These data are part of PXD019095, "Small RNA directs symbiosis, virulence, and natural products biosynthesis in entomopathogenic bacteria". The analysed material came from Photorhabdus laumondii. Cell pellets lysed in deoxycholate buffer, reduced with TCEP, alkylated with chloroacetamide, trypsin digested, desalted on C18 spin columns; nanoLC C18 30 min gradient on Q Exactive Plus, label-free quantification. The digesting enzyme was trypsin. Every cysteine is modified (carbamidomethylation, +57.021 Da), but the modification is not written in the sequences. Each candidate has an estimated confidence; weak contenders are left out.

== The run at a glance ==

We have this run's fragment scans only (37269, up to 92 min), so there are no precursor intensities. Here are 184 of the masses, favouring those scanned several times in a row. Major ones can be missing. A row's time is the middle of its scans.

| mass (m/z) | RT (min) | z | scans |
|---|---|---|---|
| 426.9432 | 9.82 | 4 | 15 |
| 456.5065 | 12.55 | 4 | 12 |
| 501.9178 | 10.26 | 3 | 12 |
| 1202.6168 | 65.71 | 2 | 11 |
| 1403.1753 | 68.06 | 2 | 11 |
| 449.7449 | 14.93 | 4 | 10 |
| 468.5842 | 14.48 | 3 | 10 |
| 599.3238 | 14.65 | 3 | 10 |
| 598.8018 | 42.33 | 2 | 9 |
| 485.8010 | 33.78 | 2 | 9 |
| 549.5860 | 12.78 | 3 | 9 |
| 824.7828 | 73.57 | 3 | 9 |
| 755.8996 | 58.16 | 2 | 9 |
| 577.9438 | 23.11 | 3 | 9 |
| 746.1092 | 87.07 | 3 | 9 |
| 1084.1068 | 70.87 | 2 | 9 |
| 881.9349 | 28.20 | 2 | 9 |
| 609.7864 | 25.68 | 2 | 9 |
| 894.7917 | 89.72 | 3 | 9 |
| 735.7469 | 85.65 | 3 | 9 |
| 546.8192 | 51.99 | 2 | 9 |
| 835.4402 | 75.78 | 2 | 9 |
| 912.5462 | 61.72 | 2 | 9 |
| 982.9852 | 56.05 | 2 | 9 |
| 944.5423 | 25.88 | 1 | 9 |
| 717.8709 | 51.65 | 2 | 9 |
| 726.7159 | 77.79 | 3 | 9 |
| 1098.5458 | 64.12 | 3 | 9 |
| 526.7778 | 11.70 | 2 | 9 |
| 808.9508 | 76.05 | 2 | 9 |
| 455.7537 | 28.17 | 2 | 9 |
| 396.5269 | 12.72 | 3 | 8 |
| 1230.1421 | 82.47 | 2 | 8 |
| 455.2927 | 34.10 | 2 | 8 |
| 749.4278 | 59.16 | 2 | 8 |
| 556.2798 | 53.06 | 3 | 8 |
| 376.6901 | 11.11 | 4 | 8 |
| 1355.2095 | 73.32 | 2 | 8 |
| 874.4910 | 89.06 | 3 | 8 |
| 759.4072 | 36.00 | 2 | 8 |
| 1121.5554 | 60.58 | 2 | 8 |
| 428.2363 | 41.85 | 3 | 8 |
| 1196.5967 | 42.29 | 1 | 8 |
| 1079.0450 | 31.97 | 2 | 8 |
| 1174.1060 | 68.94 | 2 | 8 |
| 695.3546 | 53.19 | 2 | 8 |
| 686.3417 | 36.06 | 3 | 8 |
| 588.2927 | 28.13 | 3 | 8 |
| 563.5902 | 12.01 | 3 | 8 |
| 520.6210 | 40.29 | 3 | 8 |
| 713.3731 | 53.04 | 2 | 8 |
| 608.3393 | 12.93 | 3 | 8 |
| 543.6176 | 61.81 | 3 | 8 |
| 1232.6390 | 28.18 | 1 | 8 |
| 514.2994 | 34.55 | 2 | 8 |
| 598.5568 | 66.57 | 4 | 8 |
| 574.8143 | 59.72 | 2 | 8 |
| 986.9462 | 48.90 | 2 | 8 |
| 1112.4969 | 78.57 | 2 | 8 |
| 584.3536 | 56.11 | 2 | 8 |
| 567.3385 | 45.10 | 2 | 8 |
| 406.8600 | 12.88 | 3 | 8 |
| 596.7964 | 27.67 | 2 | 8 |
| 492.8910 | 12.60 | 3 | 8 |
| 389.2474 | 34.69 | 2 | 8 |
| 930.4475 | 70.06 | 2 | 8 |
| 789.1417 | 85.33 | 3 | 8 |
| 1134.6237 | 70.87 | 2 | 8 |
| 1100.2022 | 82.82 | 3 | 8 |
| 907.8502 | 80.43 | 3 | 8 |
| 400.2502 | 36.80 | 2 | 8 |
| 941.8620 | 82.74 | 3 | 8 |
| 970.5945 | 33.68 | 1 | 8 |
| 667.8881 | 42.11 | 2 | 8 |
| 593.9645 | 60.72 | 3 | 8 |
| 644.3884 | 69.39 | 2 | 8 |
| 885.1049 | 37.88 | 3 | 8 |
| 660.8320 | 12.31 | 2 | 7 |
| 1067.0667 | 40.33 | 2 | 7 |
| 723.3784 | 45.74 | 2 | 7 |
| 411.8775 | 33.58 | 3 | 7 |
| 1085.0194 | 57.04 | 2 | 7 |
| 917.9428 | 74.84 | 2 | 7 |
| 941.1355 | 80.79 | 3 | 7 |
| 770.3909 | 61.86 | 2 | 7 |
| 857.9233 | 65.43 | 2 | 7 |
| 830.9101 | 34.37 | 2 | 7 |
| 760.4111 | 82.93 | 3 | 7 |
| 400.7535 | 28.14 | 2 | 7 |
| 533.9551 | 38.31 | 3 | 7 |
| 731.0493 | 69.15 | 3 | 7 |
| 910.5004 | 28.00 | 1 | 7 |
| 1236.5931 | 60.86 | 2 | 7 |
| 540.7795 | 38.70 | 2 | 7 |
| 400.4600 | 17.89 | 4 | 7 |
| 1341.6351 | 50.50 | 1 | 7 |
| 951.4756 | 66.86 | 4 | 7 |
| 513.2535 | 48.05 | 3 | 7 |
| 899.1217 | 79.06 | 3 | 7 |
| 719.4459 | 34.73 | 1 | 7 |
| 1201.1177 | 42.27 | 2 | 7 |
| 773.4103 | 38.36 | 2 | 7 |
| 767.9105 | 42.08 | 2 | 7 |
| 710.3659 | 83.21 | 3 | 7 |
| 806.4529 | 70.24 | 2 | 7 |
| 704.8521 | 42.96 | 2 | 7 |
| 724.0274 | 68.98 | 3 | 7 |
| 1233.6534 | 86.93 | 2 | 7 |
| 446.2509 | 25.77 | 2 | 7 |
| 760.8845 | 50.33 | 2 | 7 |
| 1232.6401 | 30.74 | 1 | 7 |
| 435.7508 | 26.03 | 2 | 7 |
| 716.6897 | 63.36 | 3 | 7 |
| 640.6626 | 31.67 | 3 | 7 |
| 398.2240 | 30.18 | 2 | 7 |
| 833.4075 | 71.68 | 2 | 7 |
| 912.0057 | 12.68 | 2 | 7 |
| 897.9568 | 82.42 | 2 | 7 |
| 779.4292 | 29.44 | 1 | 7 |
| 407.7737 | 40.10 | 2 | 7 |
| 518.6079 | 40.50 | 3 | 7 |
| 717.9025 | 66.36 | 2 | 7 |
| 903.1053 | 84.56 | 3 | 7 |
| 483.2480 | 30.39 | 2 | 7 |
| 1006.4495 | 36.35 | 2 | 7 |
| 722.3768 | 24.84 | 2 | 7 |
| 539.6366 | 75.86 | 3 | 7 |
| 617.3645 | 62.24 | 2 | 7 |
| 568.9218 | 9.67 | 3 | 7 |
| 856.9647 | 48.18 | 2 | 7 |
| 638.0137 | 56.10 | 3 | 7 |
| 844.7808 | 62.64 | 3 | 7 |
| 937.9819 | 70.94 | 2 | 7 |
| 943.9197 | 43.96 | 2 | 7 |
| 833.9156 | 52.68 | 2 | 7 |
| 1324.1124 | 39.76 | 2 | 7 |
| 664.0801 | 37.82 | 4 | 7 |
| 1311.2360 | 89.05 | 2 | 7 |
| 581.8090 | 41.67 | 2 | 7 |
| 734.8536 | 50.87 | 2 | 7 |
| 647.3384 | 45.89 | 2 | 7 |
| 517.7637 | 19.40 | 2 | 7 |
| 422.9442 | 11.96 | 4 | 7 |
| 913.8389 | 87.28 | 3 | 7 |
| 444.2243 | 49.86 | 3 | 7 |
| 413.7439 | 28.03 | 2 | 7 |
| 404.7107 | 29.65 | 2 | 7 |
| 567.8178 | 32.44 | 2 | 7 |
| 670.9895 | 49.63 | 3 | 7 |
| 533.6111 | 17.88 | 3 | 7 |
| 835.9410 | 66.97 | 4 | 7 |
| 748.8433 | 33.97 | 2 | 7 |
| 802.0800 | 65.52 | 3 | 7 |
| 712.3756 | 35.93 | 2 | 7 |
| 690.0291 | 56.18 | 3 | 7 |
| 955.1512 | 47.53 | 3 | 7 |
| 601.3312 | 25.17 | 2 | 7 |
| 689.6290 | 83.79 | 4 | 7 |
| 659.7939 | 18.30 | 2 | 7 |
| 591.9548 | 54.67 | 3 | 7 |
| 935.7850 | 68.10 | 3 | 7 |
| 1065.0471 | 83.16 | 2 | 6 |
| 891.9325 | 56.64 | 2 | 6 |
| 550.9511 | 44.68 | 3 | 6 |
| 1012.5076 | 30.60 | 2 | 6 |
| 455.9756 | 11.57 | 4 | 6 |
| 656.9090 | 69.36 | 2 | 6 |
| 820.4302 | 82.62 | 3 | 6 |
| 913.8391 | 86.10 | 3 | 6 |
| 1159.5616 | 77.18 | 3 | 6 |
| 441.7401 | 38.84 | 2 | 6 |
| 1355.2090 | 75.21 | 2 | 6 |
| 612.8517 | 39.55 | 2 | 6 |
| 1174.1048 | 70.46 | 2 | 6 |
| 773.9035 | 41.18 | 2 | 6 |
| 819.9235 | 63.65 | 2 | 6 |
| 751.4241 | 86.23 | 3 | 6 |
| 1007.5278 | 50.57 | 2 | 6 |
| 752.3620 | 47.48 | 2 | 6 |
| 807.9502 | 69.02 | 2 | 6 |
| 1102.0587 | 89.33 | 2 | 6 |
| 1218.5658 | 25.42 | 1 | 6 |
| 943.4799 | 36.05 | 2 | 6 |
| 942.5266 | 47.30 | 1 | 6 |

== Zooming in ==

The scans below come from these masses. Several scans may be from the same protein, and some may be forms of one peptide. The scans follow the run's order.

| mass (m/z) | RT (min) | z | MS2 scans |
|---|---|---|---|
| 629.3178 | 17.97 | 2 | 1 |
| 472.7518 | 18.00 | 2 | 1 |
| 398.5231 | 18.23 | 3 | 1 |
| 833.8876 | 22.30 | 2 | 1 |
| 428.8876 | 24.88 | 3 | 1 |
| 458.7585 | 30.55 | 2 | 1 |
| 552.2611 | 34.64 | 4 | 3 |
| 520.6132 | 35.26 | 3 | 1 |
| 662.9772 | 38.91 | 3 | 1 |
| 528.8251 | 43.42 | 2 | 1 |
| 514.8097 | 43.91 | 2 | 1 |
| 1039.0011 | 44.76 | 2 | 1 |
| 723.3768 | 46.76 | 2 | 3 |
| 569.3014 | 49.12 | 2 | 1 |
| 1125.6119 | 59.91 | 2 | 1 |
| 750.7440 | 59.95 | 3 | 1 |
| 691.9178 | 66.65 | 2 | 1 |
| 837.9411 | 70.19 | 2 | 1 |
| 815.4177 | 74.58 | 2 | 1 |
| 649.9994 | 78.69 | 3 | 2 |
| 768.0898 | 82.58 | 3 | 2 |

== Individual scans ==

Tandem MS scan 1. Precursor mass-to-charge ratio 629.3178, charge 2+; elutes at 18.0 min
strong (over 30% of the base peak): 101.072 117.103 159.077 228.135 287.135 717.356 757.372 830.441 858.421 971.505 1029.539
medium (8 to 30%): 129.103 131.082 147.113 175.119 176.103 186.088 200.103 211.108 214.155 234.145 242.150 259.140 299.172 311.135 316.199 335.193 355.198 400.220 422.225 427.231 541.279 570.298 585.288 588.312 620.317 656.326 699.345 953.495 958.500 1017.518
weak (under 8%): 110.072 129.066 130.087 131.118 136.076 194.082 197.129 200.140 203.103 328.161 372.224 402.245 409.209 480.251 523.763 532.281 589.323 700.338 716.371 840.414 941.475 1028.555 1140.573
Assignment: TGQLTTAYSTSK (confidence 0.99)
Protein: Glucose 1-dehydrogenase (GPY51_03995, A0A6L9JG89)
Fragment matches: 101.072 Imm-Q, 129.103 y1-H2O, 130.087 y1-NH3, 131.082 a2, 136.076 Imm-Y, 147.113 y1, 159.077 b2, 234.145 y2, 259.140 a3, 287.135 b3, 335.193 y3, 372.224 a4, 400.220 b4, 422.225 y4, 541.279 y10-H2O(2+), 585.288 y5, 620.317 prec-H2O(2+), 656.326 y6, 757.372 y7, 840.414 y8-H2O, 858.421 y8, 953.495 y9-H2O, 971.505 y9
Probably mixed in: VQAQIQGEQVR, charge 2, m/z 628.34; its peaks: 175.119 y1, 228.135 b2, 299.172 b3, 402.245 y3, 427.231 b4, 588.312 y5, 716.371 y6, 1028.555 y9

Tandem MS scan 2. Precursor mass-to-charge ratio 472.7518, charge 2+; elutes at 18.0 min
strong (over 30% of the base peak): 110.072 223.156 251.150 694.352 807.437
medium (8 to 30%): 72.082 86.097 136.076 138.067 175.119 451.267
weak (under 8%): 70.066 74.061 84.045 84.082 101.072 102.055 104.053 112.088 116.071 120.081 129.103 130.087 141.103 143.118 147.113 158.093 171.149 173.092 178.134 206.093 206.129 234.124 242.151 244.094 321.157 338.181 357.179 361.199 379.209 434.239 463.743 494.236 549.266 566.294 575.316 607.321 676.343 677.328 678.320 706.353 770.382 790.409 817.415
Assignment: HIQDLYR (confidence 0.99)
Protein: Histidinol-phosphatase (GPY51_12165, A0A6L9JS84)
Fragment matches: 84.045 Imm-Q-NH3, 86.097 Imm-L/I, 101.072 Imm-Q, 110.072 Imm-H, 112.088 Imm-R-NH3, 136.076 Imm-Y, 158.093 y1-NH3, 175.119 y1, 223.156 a2, 242.151 internal IQ, 244.094 internal QD, 251.150 b2, 321.157 y2-NH3, 338.181 y2, 357.179 internal IQD, 361.199 b3-H2O, 379.209 b3, 434.239 y3-NH3, 451.267 y3, 463.743 prec-H2O(2+), 494.236 b4, 549.266 y4-NH3, 566.294 y4, 607.321 b5, 676.343 y5-H2O, 677.328 y5-NH3, 678.320 y5-NH3 M+1, 694.352 y5, 770.382 b6, 790.409 y6-NH3, 807.437 y6

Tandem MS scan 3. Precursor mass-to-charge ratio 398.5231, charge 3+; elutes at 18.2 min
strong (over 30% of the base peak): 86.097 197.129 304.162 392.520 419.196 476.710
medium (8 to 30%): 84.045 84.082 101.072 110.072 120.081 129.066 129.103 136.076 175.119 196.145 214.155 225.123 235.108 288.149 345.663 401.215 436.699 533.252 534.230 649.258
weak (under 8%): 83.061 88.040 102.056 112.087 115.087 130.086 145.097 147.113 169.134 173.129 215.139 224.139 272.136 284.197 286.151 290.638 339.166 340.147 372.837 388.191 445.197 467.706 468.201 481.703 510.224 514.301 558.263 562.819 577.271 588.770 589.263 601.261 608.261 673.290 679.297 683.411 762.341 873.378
Assignment: QIDFDRDER (confidence 0.99)
Protein: Histidinol-phosphatase (GPY51_12165, A0A6L9JS84)
Fragment matches: 84.045 Imm-E-H2O, 86.097 Imm-L/I, 88.040 Imm-D, 101.072 a1, 102.056 Imm-E, 112.087 Imm-R-NH3, 120.081 Imm-F, 175.119 y1, 214.155 a2, 224.139 b2-H2O, 225.123 b2-NH3, 272.136 internal DR, 286.151 y2-H2O, 288.149 y4(2+), 304.162 y2, 339.166 b3-H2O, 340.147 b3-NH3, 345.663 y5(2+), 388.191 b6(2+), 392.520 prec-H2O(3+), 436.699 b7-H2O(2+), 467.706 y7-H2O(2+), 468.201 y7-NH3(2+), 476.710 y7(2+), 510.224 b8(2+), 533.252 y8(2+), 534.230 internal DFDR, 558.263 y4-NH3, 601.261 b5-H2O, 673.290 y5-NH3, 873.378 b7-NH3

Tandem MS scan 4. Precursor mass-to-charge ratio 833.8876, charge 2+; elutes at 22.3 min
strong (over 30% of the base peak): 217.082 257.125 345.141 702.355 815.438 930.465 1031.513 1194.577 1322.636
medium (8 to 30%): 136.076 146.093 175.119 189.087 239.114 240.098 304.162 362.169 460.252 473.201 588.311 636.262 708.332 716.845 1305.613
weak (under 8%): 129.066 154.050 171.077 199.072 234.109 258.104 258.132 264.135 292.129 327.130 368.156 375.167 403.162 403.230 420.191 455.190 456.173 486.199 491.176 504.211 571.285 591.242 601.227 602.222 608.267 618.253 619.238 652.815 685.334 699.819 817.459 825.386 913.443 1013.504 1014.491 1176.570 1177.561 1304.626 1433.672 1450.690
Assignment: SEQQYTDLNQGVER (confidence 0.99)
Protein: Histidinol-phosphatase (GPY51_12165, A0A6L9JS84)
Fragment matches: 136.076 Imm-Y, 175.119 y1, 189.087 a2, 199.072 b2-H2O, 217.082 b2, 257.125 internal QQ, 258.132 internal QQ M+1, 264.135 internal QY-CO, 292.129 internal QY, 304.162 y2, 327.130 b3-H2O, 345.141 b3, 403.230 y3, 420.191 internal QQY, 455.190 b4-H2O, 456.173 b4-NH3, 460.252 y4, 473.201 b4, 571.285 y5-NH3, 588.311 y5, 608.267 a5, 618.253 b5-H2O, 619.238 b5-NH3, 636.262 b5, 652.815 y11-H2O(2+), 685.334 y6-NH3, 702.355 y6, 716.845 y12-H2O(2+), 815.438 y7, 913.443 y8-NH3, 930.465 y8, 1013.504 y9-H2O, 1014.491 y9-NH3, 1031.513 y9, 1176.570 y10-H2O, 1177.561 y10-H2O M+1, 1194.577 y10, 1304.626 y11-H2O, 1305.613 y11-NH3, 1322.636 y11, 1433.672 y12-NH3, 1450.690 y12

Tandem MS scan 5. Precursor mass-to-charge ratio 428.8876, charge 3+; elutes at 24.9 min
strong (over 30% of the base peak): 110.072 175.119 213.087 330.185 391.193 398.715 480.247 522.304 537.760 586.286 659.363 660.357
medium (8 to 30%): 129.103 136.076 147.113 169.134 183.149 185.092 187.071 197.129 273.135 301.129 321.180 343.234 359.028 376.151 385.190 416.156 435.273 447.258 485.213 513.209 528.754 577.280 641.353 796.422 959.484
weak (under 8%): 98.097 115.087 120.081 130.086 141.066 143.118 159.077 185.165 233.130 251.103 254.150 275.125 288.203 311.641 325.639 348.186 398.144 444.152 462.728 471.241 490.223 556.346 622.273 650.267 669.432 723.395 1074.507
Assignment: LPDYHHSFIR (confidence 0.99)
Protein: Histidinol-phosphatase (GPY51_12165, A0A6L9JS84)
Fragment matches: 110.072 Imm-H, 120.081 Imm-F, 136.076 Imm-Y, 175.119 y1, 183.149 a2, 185.092 internal PD-CO, 213.087 internal PD, 273.135 internal YH-CO, 275.125 internal HH, 288.203 y2, 301.129 internal YH, 321.180 y5-H2O(2+), 330.185 y5(2+), 348.186 internal SFI, 376.151 internal PDY, 391.193 y9(3+), 398.715 y6(2+), 416.156 internal DYH, 435.273 y3, 480.247 y7(2+), 490.223 b8-H2O(2+), 513.209 internal PDYH, 522.304 y4, 528.754 y8-H2O(2+), 537.760 y8(2+), 577.280 y9-H2O(2+), 586.286 y9(2+), 641.353 y5-H2O, 650.267 internal PDYHH, 659.363 y5, 660.357 y5 M+1, 796.422 y6, 959.484 y7, 1074.507 y8

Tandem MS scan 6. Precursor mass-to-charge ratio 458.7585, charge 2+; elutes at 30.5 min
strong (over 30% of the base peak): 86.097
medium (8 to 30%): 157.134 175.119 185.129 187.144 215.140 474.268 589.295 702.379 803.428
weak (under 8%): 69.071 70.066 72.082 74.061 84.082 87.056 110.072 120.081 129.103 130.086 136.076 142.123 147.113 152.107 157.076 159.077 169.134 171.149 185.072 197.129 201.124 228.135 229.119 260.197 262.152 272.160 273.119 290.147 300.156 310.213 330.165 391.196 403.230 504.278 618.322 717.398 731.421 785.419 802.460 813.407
Assignment: ITIDAIDR (confidence 0.99)
Protein: Histidinol-phosphatase (GPY51_12165, A0A6L9JS84)
Fragment matches: 74.061 Imm-T, 86.097 Imm-L/I, 157.134 internal AI-CO, 175.119 y1, 185.129 internal AI, 187.144 a2, 197.129 b2-H2O, 201.124 internal ID-CO, 215.140 b2, 229.119 internal ID, 273.119 y2-NH3, 290.147 y2, 300.156 internal IDA, 310.213 b3-H2O, 330.165 internal TID, 403.230 y3, 474.268 y4, 589.295 y5, 702.379 y6, 785.419 y7-H2O, 803.428 y7

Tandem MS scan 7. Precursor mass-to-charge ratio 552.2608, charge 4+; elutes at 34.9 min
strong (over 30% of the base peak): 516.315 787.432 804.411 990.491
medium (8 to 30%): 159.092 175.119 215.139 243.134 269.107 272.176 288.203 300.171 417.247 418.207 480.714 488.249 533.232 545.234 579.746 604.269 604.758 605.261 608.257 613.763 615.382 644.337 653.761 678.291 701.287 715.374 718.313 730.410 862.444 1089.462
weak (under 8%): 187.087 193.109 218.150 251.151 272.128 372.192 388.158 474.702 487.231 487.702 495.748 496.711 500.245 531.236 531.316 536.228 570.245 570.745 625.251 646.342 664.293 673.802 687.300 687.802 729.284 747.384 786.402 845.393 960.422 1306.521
Assignment: no peptide assigned

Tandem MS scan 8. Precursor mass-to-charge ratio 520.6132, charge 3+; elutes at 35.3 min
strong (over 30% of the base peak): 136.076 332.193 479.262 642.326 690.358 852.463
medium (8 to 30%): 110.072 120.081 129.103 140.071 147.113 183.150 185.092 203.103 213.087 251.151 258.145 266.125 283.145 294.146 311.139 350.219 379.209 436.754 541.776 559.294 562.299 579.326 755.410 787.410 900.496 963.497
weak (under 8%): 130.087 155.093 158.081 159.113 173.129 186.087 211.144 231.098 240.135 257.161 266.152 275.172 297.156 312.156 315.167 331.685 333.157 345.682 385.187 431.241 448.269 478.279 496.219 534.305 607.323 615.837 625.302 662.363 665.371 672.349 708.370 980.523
Assignment: ETVLHQPIYFGQK (confidence 0.99)
Protein: Histidinol-phosphatase (GPY51_12165, A0A6L9JS84)
Fragment matches: 110.072 Imm-H, 120.081 Imm-F, 129.103 y1-H2O, 130.087 y1-NH3, 136.076 Imm-Y, 147.113 y1, 183.150 internal PI-CO, 186.087 internal GQ, 203.103 a2, 211.144 internal PI, 213.087 b2-H2O, 231.098 b2, 240.135 y4(2+), 251.151 internal LH, 257.161 y2-H2O, 258.145 y2-NH3, 266.125 internal HQ, 275.172 y2, 283.145 internal YF-CO, 311.139 internal YF, 312.156 b3-H2O, 315.167 y3-NH3, 332.193 y3, 333.157 internal FGQ, 345.682 b6-H2O(2+), 350.219 internal VLH, 379.209 internal LHQ, 478.279 internal VLHQ, 479.262 y4, 496.219 internal YFGQ, 559.294 y9(2+), 562.299 b5-H2O, 607.323 y10-NH3(2+), 615.837 y10(2+), 625.302 y5-NH3, 642.326 y5, 665.371 y11(2+), 690.358 b6-H2O, 708.370 b6, 755.410 y6, 787.410 b7-H2O, 852.463 y7, 900.496 b8-H2O, 963.497 y8-NH3, 980.523 y8

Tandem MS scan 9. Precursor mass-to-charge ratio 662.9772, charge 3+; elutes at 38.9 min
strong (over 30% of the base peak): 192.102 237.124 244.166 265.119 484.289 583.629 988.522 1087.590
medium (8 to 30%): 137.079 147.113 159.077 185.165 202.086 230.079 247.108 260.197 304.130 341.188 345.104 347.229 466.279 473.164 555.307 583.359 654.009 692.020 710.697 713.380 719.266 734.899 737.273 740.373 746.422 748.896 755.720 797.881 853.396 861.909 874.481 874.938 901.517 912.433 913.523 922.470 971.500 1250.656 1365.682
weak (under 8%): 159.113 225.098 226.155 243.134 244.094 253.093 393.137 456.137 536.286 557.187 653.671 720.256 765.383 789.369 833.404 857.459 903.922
Assignment: YTGADNDYVNQYVHSLK (confidence 0.99)
Protein: Histidinol-phosphatase (GPY51_12165, A0A6L9JS84)
Fragment matches: 147.113 y1, 159.077 internal TG, 202.086 internal DN-CO, 225.098 internal HS, 230.079 internal DN, 237.124 a2, 244.094 internal GAD, 247.108 b2-H2O, 260.197 y2, 265.119 b2, 304.130 b3-H2O, 345.104 internal DND, 347.229 y3, 393.137 internal NDY, 466.279 y4-H2O, 484.289 y4, 583.359 y5, 719.266 b7-H2O, 737.273 b7, 740.373 y12(2+), 746.422 y6, 789.369 y13-NH3(2+), 797.881 y13(2+), 833.404 y14(2+), 853.396 y15-NH3(2+), 857.459 y7-NH3, 861.909 y15(2+), 874.481 y7, 903.922 y16-NH3(2+), 912.433 y16(2+), 971.500 y8-NH3, 988.522 y8, 1087.590 y9, 1250.656 y10, 1365.682 y11

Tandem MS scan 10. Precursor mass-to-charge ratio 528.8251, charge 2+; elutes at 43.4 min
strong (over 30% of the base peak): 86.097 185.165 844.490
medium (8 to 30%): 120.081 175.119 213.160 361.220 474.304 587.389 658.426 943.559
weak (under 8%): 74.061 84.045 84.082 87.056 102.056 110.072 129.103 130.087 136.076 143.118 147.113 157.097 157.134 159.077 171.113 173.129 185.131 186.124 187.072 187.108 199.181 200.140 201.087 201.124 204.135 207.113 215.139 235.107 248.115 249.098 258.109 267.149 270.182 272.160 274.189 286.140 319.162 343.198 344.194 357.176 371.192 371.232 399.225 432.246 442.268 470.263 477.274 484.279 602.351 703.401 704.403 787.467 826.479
Assignment: LVGEALISVR (confidence 0.99)
Protein: Histidinol-phosphatase (GPY51_12165, A0A6L9JS84)
Fragment matches: 84.045 Imm-E-H2O, 86.097 Imm-L/I, 102.056 Imm-E, 129.103 internal VG-CO, 157.097 internal VG, 157.134 internal AL-CO, 159.077 internal GE-CO, 173.129 internal IS-CO, 175.119 y1, 185.131 internal AL, 185.165 a2, 187.072 internal GE, 187.108 internal SV, 201.087 internal EA, 201.124 internal IS, 213.160 b2, 258.109 internal GEA, 270.182 b3, 274.189 y2, 286.140 internal VGE, 344.194 y3-NH3, 357.176 internal VGEA, 361.220 y3, 371.192 internal GEAL, 371.232 a4, 399.225 b4, 442.268 a5, 470.263 b5, 474.304 y4, 587.389 y5, 658.426 y6, 787.467 y7, 826.479 y8-H2O, 844.490 y8, 943.559 y9

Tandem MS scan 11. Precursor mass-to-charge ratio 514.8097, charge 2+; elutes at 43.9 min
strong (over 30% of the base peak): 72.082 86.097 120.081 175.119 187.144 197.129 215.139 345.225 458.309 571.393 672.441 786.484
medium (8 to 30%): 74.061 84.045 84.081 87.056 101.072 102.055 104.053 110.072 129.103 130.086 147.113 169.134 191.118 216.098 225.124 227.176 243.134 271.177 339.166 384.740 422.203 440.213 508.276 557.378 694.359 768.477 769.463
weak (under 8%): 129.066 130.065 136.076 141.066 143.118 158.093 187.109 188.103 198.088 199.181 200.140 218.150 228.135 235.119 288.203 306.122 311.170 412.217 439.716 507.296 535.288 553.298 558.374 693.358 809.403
Assignment: ELNTLIGIR (confidence 0.99)
Protein: Histidinol-phosphatase (GPY51_12165, A0A6L9JS84)
Fragment matches: 74.061 Imm-T, 84.045 Imm-E-H2O, 86.097 Imm-L/I, 87.056 Imm-N, 102.055 a1, 158.093 y1-NH3, 175.119 y1, 188.103 internal NT-CO, 198.088 internal NT-H2O, 199.181 internal LI-CO, 200.140 internal LN-CO, 215.139 a2, 216.098 internal NT, 225.124 b2-H2O, 227.176 internal LI, 228.135 internal LN, 243.134 b2, 271.177 y2-NH3, 288.203 y2, 339.166 b3-H2O, 345.225 y3, 384.740 y7-H2O(2+), 440.213 b4-H2O, 458.309 y4, 553.298 b5-H2O, 571.393 y5, 672.441 y6, 768.477 y7-H2O, 769.463 y7-NH3, 786.484 y7

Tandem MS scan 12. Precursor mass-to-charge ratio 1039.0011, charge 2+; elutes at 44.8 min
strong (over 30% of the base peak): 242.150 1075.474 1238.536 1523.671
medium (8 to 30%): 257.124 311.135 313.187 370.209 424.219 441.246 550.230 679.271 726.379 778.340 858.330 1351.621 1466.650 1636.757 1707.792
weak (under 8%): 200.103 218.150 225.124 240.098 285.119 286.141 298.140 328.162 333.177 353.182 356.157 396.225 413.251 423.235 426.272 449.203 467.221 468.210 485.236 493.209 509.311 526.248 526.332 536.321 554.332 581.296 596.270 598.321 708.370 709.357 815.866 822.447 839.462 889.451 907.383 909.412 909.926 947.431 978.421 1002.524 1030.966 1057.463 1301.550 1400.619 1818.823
Assignment: IQQALGDLYPAEVEGCDAK (confidence 0.99)
Protein: Histidinol-phosphatase (GPY51_12165, A0A6L9JS84)
Fragment matches: 200.103 internal QA, 218.150 y2, 225.124 b2-NH3, 242.150 b2, 257.124 internal QQ, 286.141 internal LGD, 298.140 internal PAE, 313.187 internal QAL, 328.162 internal QQA, 333.177 y3, 353.182 b3-NH3, 370.209 b3, 413.251 a4, 423.235 b4-H2O, 424.219 b4-NH3, 441.246 b4, 493.209 y4, 526.248 internal PAEVE, 526.332 a5, 536.321 b5-H2O, 550.230 y5, 554.332 b5, 679.271 y6, 708.370 b7-H2O, 709.357 b7-NH3, 726.379 b7, 778.340 y7, 839.462 b8, 907.383 y8, 978.421 y9, 1002.524 b9, 1057.463 y10-H2O, 1075.474 y10, 1238.536 y11, 1351.621 y12, 1466.650 y13, 1523.671 y14, 1636.757 y15, 1707.792 y16, 1818.823 y17-NH3
Probably mixed in: YGIDMVVCGHHQDFWSK, charge 2, m/z 1039.96; its peaks: 449.203 b4, 947.431 y7, 1301.550 y10, 1400.619 y11

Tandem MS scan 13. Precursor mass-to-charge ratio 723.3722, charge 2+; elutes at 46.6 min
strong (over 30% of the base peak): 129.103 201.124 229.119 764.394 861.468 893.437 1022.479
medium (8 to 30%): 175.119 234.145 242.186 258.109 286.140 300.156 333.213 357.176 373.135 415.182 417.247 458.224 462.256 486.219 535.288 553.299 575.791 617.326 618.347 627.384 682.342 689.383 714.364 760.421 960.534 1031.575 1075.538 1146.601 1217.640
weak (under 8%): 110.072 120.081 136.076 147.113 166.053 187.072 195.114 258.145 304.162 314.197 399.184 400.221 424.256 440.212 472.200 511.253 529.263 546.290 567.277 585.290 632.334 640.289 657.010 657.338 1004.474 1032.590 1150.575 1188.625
Assignment: (-17.03)-QALKEEFAEIER (confidence 0.90)
Protein: Histidinol-phosphatase (GPY51_12165, A0A6L9JS84)
Fragment matches: 120.081 Imm-F, 175.119 y1, 304.162 y2, 400.221 y3-NH3, 417.247 y3, 424.256 b4, 529.263 y4-NH3, 535.288 b5-H2O, 546.290 y4, 553.299 b5, 567.277 y9-NH3(2+), 575.791 y9(2+), 617.326 y5, 632.334 y10(2+), 682.342 b6, 714.364 prec-H2O(2+), 764.394 y6, 893.437 y7, 1004.474 y8-H2O, 1022.479 y8, 1150.575 y9
Probably mixed in: DIADAVTAAGVEVSK, charge 2, m/z 723.38; its peaks: 147.113 y1, 229.119 b2, 234.145 y2, 300.156 b3, 333.213 y3, 415.182 b4, 462.256 y4, 486.219 b5, 585.290 b6, 618.347 y6, 689.383 y7, 760.421 y8, 861.468 y9, 960.534 y10, 1031.575 y11, 1146.601 y12, 1217.640 y13

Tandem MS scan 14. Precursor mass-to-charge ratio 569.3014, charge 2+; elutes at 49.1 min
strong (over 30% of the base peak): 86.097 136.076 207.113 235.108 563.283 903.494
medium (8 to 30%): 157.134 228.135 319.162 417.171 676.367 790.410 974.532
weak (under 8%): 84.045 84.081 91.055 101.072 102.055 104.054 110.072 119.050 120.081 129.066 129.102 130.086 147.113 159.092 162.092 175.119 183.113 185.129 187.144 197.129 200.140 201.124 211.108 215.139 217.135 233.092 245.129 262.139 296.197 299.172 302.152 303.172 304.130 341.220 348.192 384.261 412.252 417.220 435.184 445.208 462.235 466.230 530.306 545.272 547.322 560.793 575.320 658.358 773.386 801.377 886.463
Assignment: YALNIPFGDK (confidence 0.99)
Protein: Histidinol-phosphatase (GPY51_12165, A0A6L9JS84)
Fragment matches: 84.081 Imm-K-NH3, 86.097 Imm-L/I, 120.081 Imm-F, 129.102 y1-H2O, 130.086 y1-NH3, 136.076 Imm-Y, 147.113 y1, 157.134 internal AL-CO, 185.129 internal AL, 200.140 internal LN-CO, 207.113 a2, 217.135 internal PF-CO, 228.135 internal LN, 235.108 b2, 245.129 internal PF, 262.139 y2, 299.172 internal ALN, 302.152 internal PFG, 319.162 y3, 341.220 internal LNI, 348.192 b3, 412.252 internal ALNI, 417.171 internal PFGD, 445.208 b4-NH3, 462.235 b4, 466.230 y4, 545.272 y5-H2O, 547.322 a5, 560.793 prec-NH3(2+), 563.283 y5, 575.320 b5, 658.358 y6-H2O, 676.367 y6, 773.386 y7-NH3, 790.410 y7, 886.463 y8-NH3, 903.494 y8, 974.532 y9

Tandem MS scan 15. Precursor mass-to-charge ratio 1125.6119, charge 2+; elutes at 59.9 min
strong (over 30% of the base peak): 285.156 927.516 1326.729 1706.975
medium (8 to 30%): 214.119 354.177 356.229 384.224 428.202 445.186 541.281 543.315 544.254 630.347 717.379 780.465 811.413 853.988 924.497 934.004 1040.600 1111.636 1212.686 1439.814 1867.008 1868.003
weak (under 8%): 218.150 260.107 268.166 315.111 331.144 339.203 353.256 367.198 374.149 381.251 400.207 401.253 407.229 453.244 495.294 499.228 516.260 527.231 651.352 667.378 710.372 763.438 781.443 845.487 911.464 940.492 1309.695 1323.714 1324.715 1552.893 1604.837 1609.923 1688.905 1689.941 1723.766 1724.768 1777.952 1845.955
Assignment: VNAVCPGLINTALPLSSPEVAK (confidence 0.99)
Protein: Glucose 1-dehydrogenase (GPY51_03995, A0A6L9JG89)
Fragment matches: 214.119 b2, 218.150 y2, 260.107 internal VC, 268.166 internal PGL, 285.156 b3, 315.111 internal CPG, 331.144 internal AVC, 356.229 a4, 367.198 b4-NH3, 381.251 internal PGLI, 384.224 b4, 428.202 internal AVCP, 445.186 internal NAVC, 495.294 internal PGLIN, 516.260 a5, 527.231 b5-NH3, 543.315 y5, 544.254 b5, 630.347 y6, 717.379 y7, 811.413 b8, 853.988 y17(2+), 924.497 b9, 927.516 y9, 934.004 y18(2+), 1040.600 y10, 1111.636 y11, 1212.686 y12, 1309.695 y13-NH3, 1323.714 b13, 1324.715 b13 M+1, 1326.729 y13, 1439.814 y14, 1552.893 y15, 1609.923 y16, 1706.975 y17, 1867.008 y18, 1868.003 y18 M+1

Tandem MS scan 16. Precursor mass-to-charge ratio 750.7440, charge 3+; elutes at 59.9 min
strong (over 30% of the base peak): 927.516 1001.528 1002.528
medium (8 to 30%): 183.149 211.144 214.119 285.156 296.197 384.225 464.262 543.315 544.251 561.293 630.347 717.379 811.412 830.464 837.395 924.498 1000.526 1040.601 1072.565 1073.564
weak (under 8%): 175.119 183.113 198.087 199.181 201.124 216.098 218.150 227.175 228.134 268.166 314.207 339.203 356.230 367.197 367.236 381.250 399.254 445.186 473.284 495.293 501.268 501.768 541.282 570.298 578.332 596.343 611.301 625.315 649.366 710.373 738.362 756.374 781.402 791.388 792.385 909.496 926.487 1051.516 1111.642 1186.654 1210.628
Same neutral mass as scan 15, in a different charge state and at about the same time. Shared peaks include that scan's b9, y2, y5, y6, y7, y9, y10 and y11.
Assignment: VNAVCPGLINTALPLSSPEVAK (confidence 0.99)
Protein: Glucose 1-dehydrogenase (GPY51_03995, A0A6L9JG89)
Fragment matches: 183.149 internal LP-CO, 198.087 internal NT-H2O, 199.181 internal LI-CO, 201.124 y2-NH3, 211.144 internal LP, 214.119 b2, 216.098 internal NT, 218.150 y2, 227.175 internal LI, 228.134 internal IN, 268.166 internal PGL, 285.156 b3, 356.230 a4, 367.197 b4-NH3, 381.250 internal PGLI, 384.225 b4, 445.186 internal NAVC, 464.262 y9(2+), 495.293 internal PGLIN, 543.315 y5, 544.251 b5, 596.343 internal PGLINT, 611.301 internal PLSSPE, 630.347 y6, 717.379 y7, 811.412 b8, 830.464 y8, 924.498 b9, 927.516 y9, 1040.601 y10, 1111.642 y11, 1210.628 b12

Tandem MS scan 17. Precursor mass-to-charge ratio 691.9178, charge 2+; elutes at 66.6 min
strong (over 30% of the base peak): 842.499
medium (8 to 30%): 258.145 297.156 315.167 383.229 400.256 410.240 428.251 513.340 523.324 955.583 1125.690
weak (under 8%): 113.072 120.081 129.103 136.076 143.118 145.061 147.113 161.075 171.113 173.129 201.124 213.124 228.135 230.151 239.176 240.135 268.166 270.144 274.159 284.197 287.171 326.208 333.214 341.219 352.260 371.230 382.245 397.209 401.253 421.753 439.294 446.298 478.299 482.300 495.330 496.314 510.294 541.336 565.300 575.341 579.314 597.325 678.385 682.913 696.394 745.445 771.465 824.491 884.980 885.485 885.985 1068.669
Assignment: SGIGLLPGIELSVK (confidence 0.99)
Protein: Histidinol-phosphatase (GPY51_12165, A0A6L9JS84)
Fragment matches: 129.103 y1-H2O, 143.118 internal GI-CO, 145.061 b2, 147.113 y1, 171.113 internal GI, 173.129 internal LS-CO, 201.124 internal LS, 228.135 internal GIG, 230.151 a3, 240.135 b3-H2O, 258.145 b3, 268.166 internal LPG, 284.197 internal IGL, 287.171 a4, 297.156 b4-H2O, 315.167 b4, 333.214 y3, 341.219 internal GIGL, 397.209 internal PGIE, 400.256 a5, 401.253 a5 M+1, 410.240 b5-H2O, 421.753 y8(2+), 428.251 b5, 446.298 y4, 478.299 y9(2+), 510.294 internal PGIEL, 513.340 a6, 523.324 b6-H2O, 541.336 b6, 575.341 y5, 597.325 internal PGIELS, 682.913 prec-H2O(2+), 745.445 y7, 824.491 y8-H2O, 842.499 y8, 955.583 y9, 1068.669 y10, 1125.690 y11

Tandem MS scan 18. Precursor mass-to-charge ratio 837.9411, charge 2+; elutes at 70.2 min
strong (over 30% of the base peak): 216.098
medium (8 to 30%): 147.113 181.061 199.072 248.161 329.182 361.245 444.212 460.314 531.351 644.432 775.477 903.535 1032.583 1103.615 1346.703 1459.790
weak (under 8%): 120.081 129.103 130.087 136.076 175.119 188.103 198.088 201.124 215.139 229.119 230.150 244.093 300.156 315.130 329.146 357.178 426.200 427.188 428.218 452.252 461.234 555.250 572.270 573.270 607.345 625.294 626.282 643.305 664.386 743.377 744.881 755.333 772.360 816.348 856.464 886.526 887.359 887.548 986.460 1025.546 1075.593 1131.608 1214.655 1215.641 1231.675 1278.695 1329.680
Assignment: SQLDQAEQMLAVLTK (confidence 0.99)
Protein: Histidinol-phosphatase (GPY51_12165, A0A6L9JS84)
Fragment matches: 129.103 y1-H2O, 130.087 y1-NH3, 147.113 y1, 188.103 a2, 198.088 b2-H2O, 199.072 b2-NH3, 201.124 internal LD-CO, 215.139 internal LT, 216.098 b2, 229.119 internal LD, 230.150 y2-H2O, 244.093 internal DQ, 248.161 y2, 315.130 internal DQA, 329.146 internal QAE, 329.182 b3, 357.178 internal QLD, 361.245 y3, 426.200 b4-H2O, 427.188 b4-NH3, 428.218 internal LDQA, 444.212 b4, 460.314 y4, 531.351 y5, 572.270 b5, 625.294 b6-H2O, 626.282 b6-NH3, 643.305 b6, 644.432 y6, 775.477 y7, 903.535 y8, 1032.583 y9, 1103.615 y10, 1214.655 y11-NH3, 1215.641 y11-NH3 M+1, 1231.675 y11, 1329.680 y12-NH3, 1346.703 y12, 1459.790 y13

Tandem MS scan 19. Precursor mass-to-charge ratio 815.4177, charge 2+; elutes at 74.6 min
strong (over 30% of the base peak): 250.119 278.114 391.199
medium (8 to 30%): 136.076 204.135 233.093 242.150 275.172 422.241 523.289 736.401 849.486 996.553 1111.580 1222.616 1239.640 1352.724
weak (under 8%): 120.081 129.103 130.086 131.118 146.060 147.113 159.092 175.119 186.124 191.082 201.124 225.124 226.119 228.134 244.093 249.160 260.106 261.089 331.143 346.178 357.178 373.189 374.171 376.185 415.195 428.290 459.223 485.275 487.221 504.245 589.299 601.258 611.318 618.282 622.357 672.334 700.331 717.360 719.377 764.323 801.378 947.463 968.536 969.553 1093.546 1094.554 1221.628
Assignment: NYIQDFLNVTFAGK (confidence 0.99)
Protein: Histidinol-phosphatase (GPY51_12165, A0A6L9JS84)
Fragment matches: 120.081 Imm-F, 129.103 y1-H2O, 130.086 y1-NH3, 136.076 Imm-Y, 147.113 y1, 186.124 y2-H2O, 201.124 internal VT, 204.135 y2, 228.134 internal LN, 242.150 internal IQ, 244.093 internal QD, 250.119 a2, 260.106 b2-H2O, 261.089 b2-NH3, 275.172 y3, 278.114 b2, 357.178 internal IQD, 373.189 b3-H2O, 374.171 b3-NH3, 376.185 internal DFL, 391.199 b3, 422.241 y4, 504.245 internal IQDF, 523.289 y5, 611.318 y11-H2O(2+), 622.357 y6, 719.377 y7-NH3, 736.401 y7, 764.323 b6-NH3, 849.486 y8, 996.553 y9, 1094.554 y10-NH3, 1111.580 y10, 1221.628 y11-H2O, 1222.616 y11-NH3, 1239.640 y11, 1352.724 y12

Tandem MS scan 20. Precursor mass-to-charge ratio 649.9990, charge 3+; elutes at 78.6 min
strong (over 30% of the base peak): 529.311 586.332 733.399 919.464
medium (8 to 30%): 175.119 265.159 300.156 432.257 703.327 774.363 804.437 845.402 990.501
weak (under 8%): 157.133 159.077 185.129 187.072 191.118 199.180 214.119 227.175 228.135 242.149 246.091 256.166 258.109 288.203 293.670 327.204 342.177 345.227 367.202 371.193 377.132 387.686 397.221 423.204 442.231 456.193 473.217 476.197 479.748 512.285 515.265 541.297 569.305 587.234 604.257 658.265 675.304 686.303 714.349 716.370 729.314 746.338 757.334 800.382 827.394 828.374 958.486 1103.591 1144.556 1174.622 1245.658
Assignment: AGVNMMVAALADAFGPSGIR (confidence 0.99)
Protein: Glucose 1-dehydrogenase (GPY51_03995, A0A6L9JG89)
Fragment matches: 157.133 internal AL-CO, 159.077 internal AD-CO, 175.119 y1, 185.129 internal AL, 187.072 internal AD, 214.119 internal VN, 228.135 b3, 242.149 internal VAA, 246.091 internal NM, 256.166 internal AAL, 258.109 internal ADA, 265.159 y5(2+), 288.203 y2, 293.670 y6(2+), 300.156 internal LAD, 327.204 internal AALA, 342.177 b4, 345.227 y3, 367.202 y7(2+), 371.193 internal ALAD, 377.132 internal NMM, 432.257 y4, 456.193 b5-NH3, 473.217 b5, 476.197 internal VNMM, 512.285 y5-NH3, 529.311 y5, 569.305 y6-NH3, 586.332 y6, 587.234 b6-NH3, 604.257 b6, 686.303 b7-NH3, 703.327 b7, 716.370 y7-NH3, 733.399 y7, 757.334 b8-NH3, 774.363 b8, 804.437 y8, 827.394 b9-H2O, 828.374 b9-NH3, 845.402 b9, 919.464 y9, 958.486 b10, 990.501 y10, 1103.591 y11, 1144.556 b12, 1174.622 y12, 1245.658 y13

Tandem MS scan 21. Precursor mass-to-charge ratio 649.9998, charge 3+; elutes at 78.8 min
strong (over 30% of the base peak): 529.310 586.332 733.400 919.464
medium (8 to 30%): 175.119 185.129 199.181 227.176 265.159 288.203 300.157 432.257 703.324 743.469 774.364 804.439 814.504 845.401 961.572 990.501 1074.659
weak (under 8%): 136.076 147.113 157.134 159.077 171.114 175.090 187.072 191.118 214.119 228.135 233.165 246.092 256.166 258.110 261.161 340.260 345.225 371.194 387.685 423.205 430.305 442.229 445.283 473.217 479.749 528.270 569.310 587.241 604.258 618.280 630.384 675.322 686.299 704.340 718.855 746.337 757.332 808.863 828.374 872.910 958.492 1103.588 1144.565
The same precursor as scan 20 and at about the same time. Recurring here: that scan's y5, y5(2+), y6, y7, y8, y9, y10 and y11.
Assignment: AGVNMMVAALADAFGPSGIR (confidence 0.99)
Protein: Glucose 1-dehydrogenase (GPY51_03995, A0A6L9JG89)
Fragment matches: 157.134 internal AL-CO, 159.077 internal AD-CO, 171.114 internal VA, 175.119 y1, 185.129 internal AL, 187.072 internal AD, 214.119 internal VN, 228.135 b3, 246.092 internal NM, 256.166 internal AAL, 258.110 internal ADA, 265.159 y5(2+), 288.203 y2, 300.157 internal LAD, 345.225 y3, 371.194 internal ALAD, 432.257 y4, 473.217 b5, 529.310 y5, 569.310 y6-NH3, 586.332 y6, 604.258 b6, 686.299 b7-NH3, 703.324 b7, 733.400 y7, 757.332 b8-NH3, 774.364 b8, 804.439 y8, 828.374 b9-NH3, 845.401 b9, 919.464 y9, 958.492 b10, 990.501 y10, 1103.588 y11

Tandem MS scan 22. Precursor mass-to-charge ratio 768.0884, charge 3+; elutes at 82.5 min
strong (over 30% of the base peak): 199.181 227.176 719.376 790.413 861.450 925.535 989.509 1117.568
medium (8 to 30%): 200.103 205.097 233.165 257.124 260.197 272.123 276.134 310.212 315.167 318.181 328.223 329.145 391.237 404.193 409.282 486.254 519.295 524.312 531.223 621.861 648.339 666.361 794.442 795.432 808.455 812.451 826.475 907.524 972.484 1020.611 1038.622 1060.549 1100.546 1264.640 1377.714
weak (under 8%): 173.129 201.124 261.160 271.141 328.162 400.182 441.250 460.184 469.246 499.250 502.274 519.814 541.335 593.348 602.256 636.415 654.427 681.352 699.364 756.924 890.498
Assignment: LLTVNLDGVLFGAQAAAEQMIK (confidence 0.99)
Protein: Glucose 1-dehydrogenase (GPY51_03995, A0A6L9JG89)
Fragment matches: 173.129 internal TV-CO, 199.181 a2, 200.103 internal AQ, 201.124 internal TV, 205.097 internal FG, 227.176 b2, 233.165 internal LF-CO, 257.124 internal GAQ, 260.197 y2, 261.160 internal LF, 271.141 internal AQA, 272.123 internal DGV, 276.134 internal FGA, 310.212 b3-H2O, 315.167 internal TVN, 318.181 internal LFG, 328.162 internal GAQA, 328.223 b3, 329.145 internal AEQ, 391.237 y3, 400.182 internal NLDG, 404.193 internal FGAQ, 409.282 b4-H2O, 460.184 internal AEQM, 486.254 y9-H2O(2+), 502.274 y4-NH3, 519.295 y4, 524.312 b5-NH3, 541.335 b5, 636.415 b6-H2O, 648.339 y5, 719.376 y6, 790.413 y7, 808.455 b8-H2O, 826.475 b8, 861.450 y8, 907.524 b9-H2O, 925.535 b9, 972.484 y9-NH3, 989.509 y9, 1020.611 b10-H2O, 1038.622 b10, 1060.549 y10, 1100.546 y11-NH3, 1117.568 y11, 1264.640 y12, 1377.714 y13

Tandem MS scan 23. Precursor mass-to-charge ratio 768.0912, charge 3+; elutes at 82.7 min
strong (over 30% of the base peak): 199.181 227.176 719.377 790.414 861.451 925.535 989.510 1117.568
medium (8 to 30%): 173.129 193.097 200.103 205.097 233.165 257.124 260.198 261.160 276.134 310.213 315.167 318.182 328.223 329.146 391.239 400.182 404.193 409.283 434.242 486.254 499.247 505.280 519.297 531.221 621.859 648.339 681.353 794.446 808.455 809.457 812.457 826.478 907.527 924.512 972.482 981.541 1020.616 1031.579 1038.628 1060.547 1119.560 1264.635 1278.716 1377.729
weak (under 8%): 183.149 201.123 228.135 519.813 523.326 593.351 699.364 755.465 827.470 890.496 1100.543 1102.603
The same precursor as scan 22 and at about the same time. Shared peaks include scan 22's y6, y7, y8, y9, y10, y11, y12 and y13.
Assignment: LLTVNLDGVLFGAQAAAEQMIK (confidence 0.99)
Protein: Glucose 1-dehydrogenase (GPY51_03995, A0A6L9JG89)
Fragment matches: 173.129 internal TV-CO, 199.181 a2, 200.103 internal AQ, 201.123 internal TV, 205.097 internal FG, 227.176 b2, 228.135 internal NL, 233.165 internal LF-CO, 257.124 internal GAQ, 260.198 y2, 261.160 internal LF, 276.134 internal FGA, 310.213 b3-H2O, 315.167 internal TVN, 318.182 internal LFG, 328.223 b3, 329.146 internal AEQ, 391.239 y3, 400.182 internal NLDG, 404.193 internal FGAQ, 409.283 b4-H2O, 486.254 y9-H2O(2+), 519.297 y4, 523.326 b5-H2O, 648.339 y5, 719.377 y6, 790.414 y7, 808.455 b8-H2O, 809.457 b8-H2O M+1, 861.451 y8, 907.527 b9-H2O, 925.535 b9, 972.482 y9-NH3, 989.510 y9, 1020.616 b10-H2O, 1038.628 b10, 1060.547 y10, 1100.543 y11-NH3, 1117.568 y11, 1264.635 y12, 1377.729 y13

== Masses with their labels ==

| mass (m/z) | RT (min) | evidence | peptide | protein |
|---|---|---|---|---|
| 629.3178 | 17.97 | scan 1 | TGQLTTAYSTSK | Glucose 1-dehydrogenase (A0A6L9JG89) |
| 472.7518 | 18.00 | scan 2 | HIQDLYR | Histidinol-phosphatase (A0A6L9JS84) |
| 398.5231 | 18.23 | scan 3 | QIDFDRDER | Histidinol-phosphatase (A0A6L9JS84) |
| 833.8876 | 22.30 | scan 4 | SEQQYTDLNQGVER | Histidinol-phosphatase (A0A6L9JS84) |
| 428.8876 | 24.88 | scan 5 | LPDYHHSFIR | Histidinol-phosphatase (A0A6L9JS84) |
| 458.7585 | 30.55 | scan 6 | ITIDAIDR | Histidinol-phosphatase (A0A6L9JS84) |
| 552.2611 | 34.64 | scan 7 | unknown | - |
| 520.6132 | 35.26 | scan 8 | ETVLHQPIYFGQK | Histidinol-phosphatase (A0A6L9JS84) |
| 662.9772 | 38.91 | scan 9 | YTGADNDYVNQYVHSLK | Histidinol-phosphatase (A0A6L9JS84) |
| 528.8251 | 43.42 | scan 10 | LVGEALISVR | Histidinol-phosphatase (A0A6L9JS84) |
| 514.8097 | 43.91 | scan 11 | ELNTLIGIR | Histidinol-phosphatase (A0A6L9JS84) |
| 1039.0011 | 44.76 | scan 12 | IQQALGDLYPAEVEGCDAK | Histidinol-phosphatase (A0A6L9JS84) |
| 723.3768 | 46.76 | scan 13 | (-17.03)-QALKEEFAEIER | Histidinol-phosphatase (A0A6L9JS84) |
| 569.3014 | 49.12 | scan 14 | YALNIPFGDK | Histidinol-phosphatase (A0A6L9JS84) |
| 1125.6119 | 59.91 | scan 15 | VNAVCPGLINTALPLSSPEVAK | Glucose 1-dehydrogenase (A0A6L9JG89) |
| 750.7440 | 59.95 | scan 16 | VNAVCPGLINTALPLSSPEVAK | Glucose 1-dehydrogenase (A0A6L9JG89) |
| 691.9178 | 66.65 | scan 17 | SGIGLLPGIELSVK | Histidinol-phosphatase (A0A6L9JS84) |
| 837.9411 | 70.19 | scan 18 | SQLDQAEQMLAVLTK | Histidinol-phosphatase (A0A6L9JS84) |
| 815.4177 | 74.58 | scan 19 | NYIQDFLNVTFAGK | Histidinol-phosphatase (A0A6L9JS84) |
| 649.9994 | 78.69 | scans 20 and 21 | AGVNMMVAALADAFGPSGIR | Glucose 1-dehydrogenase (A0A6L9JG89) |
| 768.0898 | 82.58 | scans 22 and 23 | LLTVNLDGVLFGAQAAAEQMIK | Glucose 1-dehydrogenase (A0A6L9JG89) |

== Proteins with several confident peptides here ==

- Scans 1, 15, 16, 20, 21, 22 and 23: 4 peptides of Glucose 1-dehydrogenase (GPY51_03995, A0A6L9JG89). These scans cover residues 114-135 and 153-206 of its 256 residues.
- Scans 2, 3, 4, 5, 6, 8, 9, 10, 11, 12, 13, 14, 17, 18 and 19: 15 peptides of Histidinol-phosphatase (GPY51_12165, A0A6L9JS84). These scans cover residues 29-45, 75-88, 112-125, 203-221, 260-269, 289-297, 310-319, 340-347, 378-390, 407-416, 472-480, 565-576, 600-628 and 674-680 of its 875 residues.